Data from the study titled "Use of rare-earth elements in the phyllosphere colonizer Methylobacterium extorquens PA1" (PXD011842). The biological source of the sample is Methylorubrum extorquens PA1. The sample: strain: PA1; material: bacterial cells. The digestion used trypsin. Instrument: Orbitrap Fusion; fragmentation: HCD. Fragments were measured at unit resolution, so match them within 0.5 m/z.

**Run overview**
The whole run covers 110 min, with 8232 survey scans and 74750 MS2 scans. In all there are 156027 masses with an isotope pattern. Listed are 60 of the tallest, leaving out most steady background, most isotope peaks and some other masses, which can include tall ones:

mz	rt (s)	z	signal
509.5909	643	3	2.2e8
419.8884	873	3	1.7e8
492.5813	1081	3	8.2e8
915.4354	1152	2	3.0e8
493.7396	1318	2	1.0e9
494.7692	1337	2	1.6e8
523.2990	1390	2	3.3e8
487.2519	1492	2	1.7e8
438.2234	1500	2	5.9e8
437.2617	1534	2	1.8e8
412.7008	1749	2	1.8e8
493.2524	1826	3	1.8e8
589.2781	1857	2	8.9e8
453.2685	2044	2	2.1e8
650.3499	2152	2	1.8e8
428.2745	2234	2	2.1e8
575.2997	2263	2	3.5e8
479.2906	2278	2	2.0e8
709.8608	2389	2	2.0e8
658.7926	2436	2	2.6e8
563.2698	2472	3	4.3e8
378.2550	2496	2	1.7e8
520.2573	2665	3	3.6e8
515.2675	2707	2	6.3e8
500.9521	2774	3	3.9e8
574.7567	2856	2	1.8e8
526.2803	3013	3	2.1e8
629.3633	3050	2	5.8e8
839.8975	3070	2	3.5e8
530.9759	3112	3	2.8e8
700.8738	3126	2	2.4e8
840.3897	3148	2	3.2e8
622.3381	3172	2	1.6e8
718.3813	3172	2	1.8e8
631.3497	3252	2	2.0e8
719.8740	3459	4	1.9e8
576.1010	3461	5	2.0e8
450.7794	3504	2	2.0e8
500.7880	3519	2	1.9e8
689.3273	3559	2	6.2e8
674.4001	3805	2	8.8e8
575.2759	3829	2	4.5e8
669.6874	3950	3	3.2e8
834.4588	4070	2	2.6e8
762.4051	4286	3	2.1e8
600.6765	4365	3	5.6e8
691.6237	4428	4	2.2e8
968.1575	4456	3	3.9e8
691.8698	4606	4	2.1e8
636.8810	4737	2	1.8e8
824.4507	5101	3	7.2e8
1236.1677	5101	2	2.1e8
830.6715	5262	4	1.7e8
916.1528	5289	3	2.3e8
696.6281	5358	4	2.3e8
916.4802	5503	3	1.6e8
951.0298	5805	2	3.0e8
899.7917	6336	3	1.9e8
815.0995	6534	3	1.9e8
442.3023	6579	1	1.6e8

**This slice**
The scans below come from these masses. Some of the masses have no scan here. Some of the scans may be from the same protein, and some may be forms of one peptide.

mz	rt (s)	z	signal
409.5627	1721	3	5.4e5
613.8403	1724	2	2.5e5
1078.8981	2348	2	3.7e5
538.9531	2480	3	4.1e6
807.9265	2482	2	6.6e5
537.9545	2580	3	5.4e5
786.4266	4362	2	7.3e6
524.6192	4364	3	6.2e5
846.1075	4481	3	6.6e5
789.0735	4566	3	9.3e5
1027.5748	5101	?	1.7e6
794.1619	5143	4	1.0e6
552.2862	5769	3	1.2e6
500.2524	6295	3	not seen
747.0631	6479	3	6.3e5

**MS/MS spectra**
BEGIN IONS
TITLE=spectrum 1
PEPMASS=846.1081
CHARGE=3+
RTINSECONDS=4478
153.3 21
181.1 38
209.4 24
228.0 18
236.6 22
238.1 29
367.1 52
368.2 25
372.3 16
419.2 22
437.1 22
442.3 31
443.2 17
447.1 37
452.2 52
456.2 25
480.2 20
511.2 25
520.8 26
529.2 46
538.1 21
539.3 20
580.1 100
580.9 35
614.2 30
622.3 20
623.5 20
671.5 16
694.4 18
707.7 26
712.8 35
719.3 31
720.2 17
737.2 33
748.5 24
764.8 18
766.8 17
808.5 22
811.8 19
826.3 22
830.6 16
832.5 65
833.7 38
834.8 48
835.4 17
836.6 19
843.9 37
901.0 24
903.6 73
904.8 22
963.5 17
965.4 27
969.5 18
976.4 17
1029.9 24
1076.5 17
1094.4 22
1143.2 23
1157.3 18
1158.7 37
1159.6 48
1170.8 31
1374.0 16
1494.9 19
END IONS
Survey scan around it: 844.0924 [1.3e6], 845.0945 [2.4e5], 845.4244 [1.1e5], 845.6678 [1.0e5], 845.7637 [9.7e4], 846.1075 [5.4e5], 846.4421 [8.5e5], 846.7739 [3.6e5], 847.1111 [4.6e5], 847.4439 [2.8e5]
Ions assigned: b1 181.1, b3 367.1, y4 447.1, y8^2 or a4 452.2, b4 480.2, y11^2 580.1, a6 622.3, b7-18 719.3, b7-18 M+1 720.2, b7 737.2, y15^2 766.8, b17-18^2 808.5, y17^2 843.9, y8 903.6, y8 M+1 904.8, y23^2 1143.2, y11 1158.7
Proposed peptide: (carb)-HADIGISLPGTGESPSAPVFIDGKK (0.75)
From: 4-hydroxy-3-methylbut-2-en-1-yl diphosphate synthase (flavodoxin) (ispG, A0A2N9AUL0, Methylorubrum extorquens), if the peptide is right

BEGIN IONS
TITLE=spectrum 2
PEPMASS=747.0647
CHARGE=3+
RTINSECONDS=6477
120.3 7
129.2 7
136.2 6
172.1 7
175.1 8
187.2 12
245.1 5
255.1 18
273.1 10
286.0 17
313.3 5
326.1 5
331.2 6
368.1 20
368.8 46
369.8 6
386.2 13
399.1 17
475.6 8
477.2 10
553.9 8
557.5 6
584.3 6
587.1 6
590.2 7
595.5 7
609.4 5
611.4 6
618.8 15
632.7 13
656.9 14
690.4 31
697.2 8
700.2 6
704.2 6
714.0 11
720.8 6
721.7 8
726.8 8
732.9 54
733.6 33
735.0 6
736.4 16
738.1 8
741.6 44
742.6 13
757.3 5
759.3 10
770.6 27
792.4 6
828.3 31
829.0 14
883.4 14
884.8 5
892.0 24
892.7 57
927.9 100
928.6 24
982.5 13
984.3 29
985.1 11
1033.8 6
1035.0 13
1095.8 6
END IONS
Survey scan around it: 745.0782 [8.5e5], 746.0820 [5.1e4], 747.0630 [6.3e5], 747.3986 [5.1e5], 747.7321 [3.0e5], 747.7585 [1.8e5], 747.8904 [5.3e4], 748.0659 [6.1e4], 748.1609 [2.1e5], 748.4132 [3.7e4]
Ions assigned: imm(F) 120.3, imm(Y) 136.2, b2 172.1, y1 175.1, a3 245.1, b3-18 255.1, b3 273.1, y2-18 313.3, y2 331.2, b4-18 368.1, y5^2 368.8, b4 386.2, y15^3 618.8, y10^2 632.7, y17^3 690.4, b7 700.2, y18^3 714.0, y5 736.4, y12^2 770.6, y13^2 828.3, y14^2 892.0, y15^2 927.9, y16^2 984.3, y17^2 1035.0
Proposed peptide: (carb)-GATLAKDFETIVVDYIERR (0.80)
From: 4-hydroxy-3-methylbut-2-en-1-yl diphosphate synthase (flavodoxin) (ispG, A0A2N9AUL0, Methylorubrum extorquens), if the peptide is right

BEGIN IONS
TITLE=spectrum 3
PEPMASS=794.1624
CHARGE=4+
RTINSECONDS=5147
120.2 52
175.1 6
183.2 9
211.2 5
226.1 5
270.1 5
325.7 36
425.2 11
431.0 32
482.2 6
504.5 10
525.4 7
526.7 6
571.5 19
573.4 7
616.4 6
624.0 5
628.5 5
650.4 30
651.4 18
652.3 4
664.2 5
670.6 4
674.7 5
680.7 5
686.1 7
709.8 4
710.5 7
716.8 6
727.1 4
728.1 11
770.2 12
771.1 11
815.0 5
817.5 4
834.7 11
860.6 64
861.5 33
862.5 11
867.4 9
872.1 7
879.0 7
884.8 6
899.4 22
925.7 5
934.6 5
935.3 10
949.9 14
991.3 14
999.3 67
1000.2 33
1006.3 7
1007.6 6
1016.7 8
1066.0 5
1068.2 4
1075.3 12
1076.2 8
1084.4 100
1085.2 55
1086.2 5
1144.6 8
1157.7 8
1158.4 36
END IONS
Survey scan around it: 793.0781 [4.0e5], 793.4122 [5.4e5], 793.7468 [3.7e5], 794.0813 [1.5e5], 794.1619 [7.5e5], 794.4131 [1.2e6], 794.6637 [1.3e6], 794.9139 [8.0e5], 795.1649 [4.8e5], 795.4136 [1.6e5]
Ions assigned: imm(F) 120.2, y1 175.1, y5^2 325.7, y3 425.2, y7^2 431.0, y8^2 504.5, a5 525.4, b11^2 571.5, y5 650.4, b16^2 834.7, y7 860.6, y7 M+1 861.5, y15^2 867.4, b17^2 899.4, b18^2 934.6, b19^2 999.3, b21-18^2 1075.3, b21^2 1084.4, b22^2 1157.7
Proposed peptide: ELRPGLTSSEADLARAEAELGFPLPQSYR (0.90)
From: SMI1/KNR4 family protein (KEC54_18285, A0A1P8QS11, Methylorubrum extorquens)

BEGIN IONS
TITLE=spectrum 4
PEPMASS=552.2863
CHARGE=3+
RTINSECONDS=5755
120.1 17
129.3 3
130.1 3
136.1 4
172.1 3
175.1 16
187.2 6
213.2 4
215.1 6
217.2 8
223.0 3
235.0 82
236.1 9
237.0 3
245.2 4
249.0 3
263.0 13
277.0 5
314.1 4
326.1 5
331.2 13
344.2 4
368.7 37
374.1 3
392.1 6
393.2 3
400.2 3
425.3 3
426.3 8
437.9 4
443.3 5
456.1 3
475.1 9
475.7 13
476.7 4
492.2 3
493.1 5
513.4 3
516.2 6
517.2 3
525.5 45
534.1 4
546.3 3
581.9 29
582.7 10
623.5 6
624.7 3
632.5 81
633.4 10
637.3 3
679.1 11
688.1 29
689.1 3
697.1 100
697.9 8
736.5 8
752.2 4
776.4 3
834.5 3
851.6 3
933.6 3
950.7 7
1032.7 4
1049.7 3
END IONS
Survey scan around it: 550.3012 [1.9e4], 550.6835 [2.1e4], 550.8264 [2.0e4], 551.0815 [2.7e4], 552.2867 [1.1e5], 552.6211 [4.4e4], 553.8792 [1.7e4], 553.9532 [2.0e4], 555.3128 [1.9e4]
Ions assigned: imm(F) 120.1, imm(Y) 136.1, y1 175.1, a2 235.0, b2 263.0, y2-17 314.1, y2 331.2, y5^2 368.7, b3 392.1, y6^2 426.3, y3-17 443.3, y7^2 475.7, b4 493.1, y8^2 525.5, y9^2 581.9, y10^2 632.5, y11-18^2 688.1, y11^2 697.1, y5 736.5, y6 851.6, y8 1049.7
Proposed peptide: DFETIVVDYIERR (0.99)
From: 4-hydroxy-3-methylbut-2-en-1-yl diphosphate synthase (flavodoxin) (ispG, A0A2N9AUL0, Methylorubrum extorquens)

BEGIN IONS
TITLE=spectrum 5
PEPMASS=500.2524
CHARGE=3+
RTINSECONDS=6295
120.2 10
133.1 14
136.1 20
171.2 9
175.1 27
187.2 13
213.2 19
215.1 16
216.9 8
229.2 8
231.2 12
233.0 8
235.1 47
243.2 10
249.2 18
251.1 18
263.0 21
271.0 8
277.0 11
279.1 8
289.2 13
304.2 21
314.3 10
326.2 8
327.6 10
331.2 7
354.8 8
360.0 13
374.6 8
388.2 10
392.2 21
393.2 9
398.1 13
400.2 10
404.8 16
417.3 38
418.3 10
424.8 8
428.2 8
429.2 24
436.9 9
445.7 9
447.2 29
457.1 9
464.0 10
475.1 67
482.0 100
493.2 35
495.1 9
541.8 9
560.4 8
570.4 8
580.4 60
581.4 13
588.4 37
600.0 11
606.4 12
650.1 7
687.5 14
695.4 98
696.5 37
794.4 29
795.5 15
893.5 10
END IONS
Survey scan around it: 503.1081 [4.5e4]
Relative to scan 4, the neutral mass is about 156.10 Da lighter. Recurring here: that scan's b3, b4 and y1. Shifted by that mass, divided by the ion's charge: scan 4's y5 to 580.4 (y4 here), y6 to 695.4 (y5 here), y7^2 to 398.1 (y6^2 here), y8 to 893.5 (y7 here), y8^2 to 447.2 (y7^2 here).
Ions assigned: imm(F) 120.2, imm(Y) 136.1, y1 175.1, a2 235.1, y2 304.2, b3 392.2, y6^2 398.1, y3 417.3, y3 M+1 418.3, y7^2 447.2, b4-18 475.1, b4 493.2, b9^2 541.8, y4 580.4, y4 M+1 581.4, b5-18 588.4, b5 606.4, y5 695.4, y5 M+1 696.5, y6 794.4, y6 M+1 795.5, y7 893.5
Proposed peptide: DFETIVVDYIER (0.99)
From: 4-hydroxy-3-methylbut-2-en-1-yl diphosphate synthase (flavodoxin) (ispG, A0A2N9AUL0, Methylorubrum extorquens)

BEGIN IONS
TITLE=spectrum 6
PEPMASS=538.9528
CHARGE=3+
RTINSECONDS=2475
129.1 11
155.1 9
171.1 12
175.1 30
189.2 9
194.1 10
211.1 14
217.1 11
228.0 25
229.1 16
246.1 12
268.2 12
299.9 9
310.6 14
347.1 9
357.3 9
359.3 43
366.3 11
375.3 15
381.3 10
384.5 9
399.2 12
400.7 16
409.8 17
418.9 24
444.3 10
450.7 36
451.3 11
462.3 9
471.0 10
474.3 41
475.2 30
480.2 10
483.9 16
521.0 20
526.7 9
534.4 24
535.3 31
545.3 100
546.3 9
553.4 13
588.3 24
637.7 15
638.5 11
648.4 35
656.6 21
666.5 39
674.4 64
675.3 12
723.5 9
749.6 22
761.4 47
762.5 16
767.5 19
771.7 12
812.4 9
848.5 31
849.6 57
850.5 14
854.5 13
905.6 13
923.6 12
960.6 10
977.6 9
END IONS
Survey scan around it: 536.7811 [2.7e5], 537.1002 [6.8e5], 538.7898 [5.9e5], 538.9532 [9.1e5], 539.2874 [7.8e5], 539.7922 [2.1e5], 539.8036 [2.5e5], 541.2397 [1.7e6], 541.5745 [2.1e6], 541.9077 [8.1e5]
Ions assigned: y1 175.1, y2 246.1, y3 359.3, b3-18 or y7^2 381.3, b7^2 384.5, b3 399.2, b9-18^2 462.3, y4 474.3, b5-18 535.3, y5 545.3, y5 M+1 546.3, b5 553.4, b6-18 648.4, b6 666.5, y6 674.4, y6 M+1 675.3, y7 761.4, y7 M+1 762.5, b7 767.5, y8 848.5, b8 854.5
Proposed peptide: ELRPGLTSSEADLAR (0.99)
From: SMI1/KNR4 family protein (KEC54_18285, A0A1P8QS11, Methylorubrum extorquens)

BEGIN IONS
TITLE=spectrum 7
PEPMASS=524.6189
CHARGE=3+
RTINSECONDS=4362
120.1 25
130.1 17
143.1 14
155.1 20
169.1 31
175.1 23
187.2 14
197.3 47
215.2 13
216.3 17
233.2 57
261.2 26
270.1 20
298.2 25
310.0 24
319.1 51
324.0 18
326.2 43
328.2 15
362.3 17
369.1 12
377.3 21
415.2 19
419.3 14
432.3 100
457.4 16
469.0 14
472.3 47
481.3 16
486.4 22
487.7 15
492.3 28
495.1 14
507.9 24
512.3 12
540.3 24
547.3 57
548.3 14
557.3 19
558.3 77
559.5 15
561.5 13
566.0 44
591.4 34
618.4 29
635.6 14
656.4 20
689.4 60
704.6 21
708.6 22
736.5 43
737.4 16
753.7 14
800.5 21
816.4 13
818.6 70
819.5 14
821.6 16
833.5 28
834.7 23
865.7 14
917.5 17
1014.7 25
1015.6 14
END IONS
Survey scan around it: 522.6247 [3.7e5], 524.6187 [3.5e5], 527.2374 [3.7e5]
Ions assigned: imm(F) 120.1, y1 175.1, a2 233.2, b2 261.2, y6^2 310.0, y3 319.1, b3 362.3, y4-17 415.2, y4 432.3, b9-18^2 469.0, y10^2 507.9, b5-18 540.3, y5 547.3, y5 M+1 548.3, y11^2 557.3, b5 558.3, b5 M+1 559.5, y6 618.4, y7 689.4, y8 818.6, y8 M+1 819.5, y9 917.5, y10 1014.7, y10 M+1 1015.6
Proposed peptide: IFTPVPVEAADLGSR (0.99)
From: SMI1/KNR4 family protein (KEC54_18285, A0A1P8QS11, Methylorubrum extorquens)

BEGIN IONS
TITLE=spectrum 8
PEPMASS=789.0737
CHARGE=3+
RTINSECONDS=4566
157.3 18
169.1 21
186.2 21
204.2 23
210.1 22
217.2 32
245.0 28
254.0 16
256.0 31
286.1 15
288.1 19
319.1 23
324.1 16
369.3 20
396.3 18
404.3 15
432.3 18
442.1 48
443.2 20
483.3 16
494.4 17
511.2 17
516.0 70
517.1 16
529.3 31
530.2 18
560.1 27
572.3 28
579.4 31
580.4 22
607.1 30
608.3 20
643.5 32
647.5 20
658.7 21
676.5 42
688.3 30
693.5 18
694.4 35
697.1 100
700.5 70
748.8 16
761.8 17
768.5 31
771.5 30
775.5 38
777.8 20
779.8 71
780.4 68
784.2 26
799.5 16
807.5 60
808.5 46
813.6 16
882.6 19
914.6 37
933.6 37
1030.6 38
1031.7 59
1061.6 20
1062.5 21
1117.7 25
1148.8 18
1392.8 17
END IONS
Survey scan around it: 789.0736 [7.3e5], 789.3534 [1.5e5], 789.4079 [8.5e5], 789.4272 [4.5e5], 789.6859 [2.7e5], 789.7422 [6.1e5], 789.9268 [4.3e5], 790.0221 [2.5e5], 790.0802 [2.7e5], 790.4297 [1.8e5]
Ions assigned: y2-18 186.2, y2 204.2, y3 319.1, b8^2 404.3, y4 432.3, b5 494.4, y10^2 516.0, y5 579.4, b7 694.4, y7 775.5, y16^2 779.8, b8 807.5, y9 933.6, y10 1030.6, b11 1062.5, y11 1117.7
Proposed peptide: HADIGISLPGTGESPSAPVFIDGK (0.99)
From: 4-hydroxy-3-methylbut-2-en-1-yl diphosphate synthase (flavodoxin) (ispG, A0A2N9AUL0, Methylorubrum extorquens)

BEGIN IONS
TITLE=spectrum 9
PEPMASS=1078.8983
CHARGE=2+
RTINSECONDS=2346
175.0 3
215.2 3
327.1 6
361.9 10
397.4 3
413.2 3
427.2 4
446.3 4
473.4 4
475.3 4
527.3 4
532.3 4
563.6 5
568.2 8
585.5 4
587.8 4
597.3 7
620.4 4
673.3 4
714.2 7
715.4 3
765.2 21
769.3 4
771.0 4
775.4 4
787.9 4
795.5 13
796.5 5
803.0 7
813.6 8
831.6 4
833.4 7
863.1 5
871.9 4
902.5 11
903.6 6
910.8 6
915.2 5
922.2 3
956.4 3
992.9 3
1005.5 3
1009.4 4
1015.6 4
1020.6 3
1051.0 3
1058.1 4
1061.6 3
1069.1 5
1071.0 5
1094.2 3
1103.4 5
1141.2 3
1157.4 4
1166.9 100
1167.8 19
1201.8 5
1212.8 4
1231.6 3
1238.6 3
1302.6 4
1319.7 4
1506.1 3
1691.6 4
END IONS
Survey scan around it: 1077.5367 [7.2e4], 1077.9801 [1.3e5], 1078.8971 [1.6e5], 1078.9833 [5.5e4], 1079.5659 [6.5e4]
Ions assigned: -
Proposed peptide: none found

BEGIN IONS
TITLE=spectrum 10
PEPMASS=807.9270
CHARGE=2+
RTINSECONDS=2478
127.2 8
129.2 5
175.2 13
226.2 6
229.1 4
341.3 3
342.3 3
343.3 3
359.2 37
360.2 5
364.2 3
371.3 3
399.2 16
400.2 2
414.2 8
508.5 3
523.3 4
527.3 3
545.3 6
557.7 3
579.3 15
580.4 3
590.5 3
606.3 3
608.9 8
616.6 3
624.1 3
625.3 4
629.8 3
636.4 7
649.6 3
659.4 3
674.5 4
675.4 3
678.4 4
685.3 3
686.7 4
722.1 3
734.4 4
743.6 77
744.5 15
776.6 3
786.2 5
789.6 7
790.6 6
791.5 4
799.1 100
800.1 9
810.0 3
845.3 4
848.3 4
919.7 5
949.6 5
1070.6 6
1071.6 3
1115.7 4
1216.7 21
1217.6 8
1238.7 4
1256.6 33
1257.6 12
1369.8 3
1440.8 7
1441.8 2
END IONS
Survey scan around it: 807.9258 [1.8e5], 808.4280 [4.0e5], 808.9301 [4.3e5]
Same neutral mass as scan 6, at another charge and at about the same time. Recurring here: that scan's b3, y1, y3, y5, y6 and y8.
Ions assigned: y1 175.2, y2-17 229.1, y3-18 341.3, y3-17 342.3, y3 359.2, y3 M+1 360.2, a3 371.3, b3 399.2, b3 M+1 400.2, y5-18 527.3, y5 545.3, y12^2 608.9, y6 674.5, y14^2 743.6, precursor-18^2 799.1, y8 848.3, y9 949.6, b10 1070.6, b10 M+1 1071.6, y12 1216.7, y12 M+1 1217.6, b12-18 1238.7, b12 1256.6, b12 M+1 1257.6, b13 1369.8, b14 1440.8, b14 M+1 1441.8
Proposed peptide: ELRPGLTSSEADLAR (0.99)
From: SMI1/KNR4 family protein (KEC54_18285, A0A1P8QS11, Methylorubrum extorquens)

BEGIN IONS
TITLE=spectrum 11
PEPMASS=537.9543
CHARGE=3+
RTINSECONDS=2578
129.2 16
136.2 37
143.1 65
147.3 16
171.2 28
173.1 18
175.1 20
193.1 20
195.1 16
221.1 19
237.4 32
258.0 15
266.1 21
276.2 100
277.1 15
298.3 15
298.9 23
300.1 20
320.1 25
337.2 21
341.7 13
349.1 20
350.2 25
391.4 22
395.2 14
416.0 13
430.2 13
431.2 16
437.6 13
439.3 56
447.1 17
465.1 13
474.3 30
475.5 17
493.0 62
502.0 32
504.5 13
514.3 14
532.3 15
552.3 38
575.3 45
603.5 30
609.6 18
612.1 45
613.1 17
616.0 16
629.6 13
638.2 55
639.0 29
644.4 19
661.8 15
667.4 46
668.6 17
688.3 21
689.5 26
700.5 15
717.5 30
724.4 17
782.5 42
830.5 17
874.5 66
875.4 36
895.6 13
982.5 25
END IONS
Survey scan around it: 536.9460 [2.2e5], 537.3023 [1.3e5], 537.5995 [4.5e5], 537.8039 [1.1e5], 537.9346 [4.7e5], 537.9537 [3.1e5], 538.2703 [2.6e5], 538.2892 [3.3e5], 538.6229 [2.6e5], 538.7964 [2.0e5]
Ions assigned: imm(Y) 136.2, y1 175.1, y2 276.2, b3 337.2, b8^2 416.0, y3 439.3, b5-17 514.3, y4 552.3, y11^2 638.2, y5 667.4, b7 717.5, y6 782.5, b8 830.5, y7 895.6, y8 982.5
Proposed peptide: KAHPPVSLDDLYTR (0.99)
From: Tetratricopeptide repeat protein (KEC54_15415, A0AAX3W939, Methylorubrum extorquens)

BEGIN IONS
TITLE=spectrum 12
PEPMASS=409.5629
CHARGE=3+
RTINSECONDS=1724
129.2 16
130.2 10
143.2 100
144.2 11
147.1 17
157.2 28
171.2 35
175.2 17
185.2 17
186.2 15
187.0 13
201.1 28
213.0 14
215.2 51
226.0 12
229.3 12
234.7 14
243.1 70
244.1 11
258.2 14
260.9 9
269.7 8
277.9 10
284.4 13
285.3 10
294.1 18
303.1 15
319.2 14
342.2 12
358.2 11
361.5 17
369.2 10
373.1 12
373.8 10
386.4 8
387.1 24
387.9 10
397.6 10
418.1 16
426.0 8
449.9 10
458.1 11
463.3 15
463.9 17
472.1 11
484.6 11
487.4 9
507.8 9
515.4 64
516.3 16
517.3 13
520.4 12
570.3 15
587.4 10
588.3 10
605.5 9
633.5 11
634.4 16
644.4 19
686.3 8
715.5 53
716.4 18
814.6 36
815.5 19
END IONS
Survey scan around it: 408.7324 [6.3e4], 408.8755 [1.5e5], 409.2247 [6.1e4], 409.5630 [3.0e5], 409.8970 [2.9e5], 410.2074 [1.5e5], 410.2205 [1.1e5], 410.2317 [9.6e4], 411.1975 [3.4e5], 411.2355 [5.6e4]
Ions assigned: y1-18 129.2, a2 143.2, y1 147.1, b2 171.2, b3 284.4, y2 303.1, y3 418.1, y4 515.4, y4 M+1 516.3, y5 644.4, y6 715.5, y6 M+1 716.4, y7 814.6, y7 M+1 815.5
Proposed peptide: AVLEVAEPDRK (0.99)
From: Lipopolysaccharide export system ATP-binding protein LptB (BK022_12820, A0A1S1P8V7, Methylorubrum extorquens)

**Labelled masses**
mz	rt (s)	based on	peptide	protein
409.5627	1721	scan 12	AVLEVAEPDRK	Lipopolysaccharide export system ATP-binding protein LptB (A0A1S1P8V7)
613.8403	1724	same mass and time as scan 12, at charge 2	AVLEVAEPDRK	Lipopolysaccharide export system ATP-binding protein LptB (A0A1S1P8V7)
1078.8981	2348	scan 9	unassigned	-
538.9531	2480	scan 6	ELRPGLTSSEADLAR	SMI1/KNR4 family protein (A0A1P8QS11)
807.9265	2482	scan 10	ELRPGLTSSEADLAR	SMI1/KNR4 family protein (A0A1P8QS11)
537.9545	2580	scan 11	KAHPPVSLDDLYTR	Tetratricopeptide repeat protein (A0AAX3W939)
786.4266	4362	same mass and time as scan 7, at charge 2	IFTPVPVEAADLGSR	SMI1/KNR4 family protein (A0A1P8QS11)
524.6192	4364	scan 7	IFTPVPVEAADLGSR	SMI1/KNR4 family protein (A0A1P8QS11)
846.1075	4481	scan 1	(carb)-HADIGISLPGTGESPSAPVFIDGKK (uncertain)	ispG, if the peptide is right
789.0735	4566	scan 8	HADIGISLPGTGESPSAPVFIDGK	ispG
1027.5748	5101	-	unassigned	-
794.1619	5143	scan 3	ELRPGLTSSEADLARAEAELGFPLPQSYR	SMI1/KNR4 family protein (A0A1P8QS11)
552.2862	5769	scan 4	DFETIVVDYIERR	ispG
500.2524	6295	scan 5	DFETIVVDYIER	ispG
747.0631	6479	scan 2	(carb)-GATLAKDFETIVVDYIERR (uncertain)	ispG, if the peptide is right

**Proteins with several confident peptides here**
- Scans 3, 6, 7 and 10: 3 peptides of SMI1/KNR4 family protein (KEC54_18285, A0A1P8QS11, Methylorubrum extorquens). These scans cover residues 8-36 and 53-67 of its 192 residues.
- Scans 4, 5 and 8: 3 peptides of 4-hydroxy-3-methylbut-2-en-1-yl diphosphate synthase (flavodoxin) (ispG, A0A2N9AUL0, Methylorubrum extorquens). These scans cover residues 384-407 and 420-432 of its 442 residues. Scans 1 and 2 may belong here too.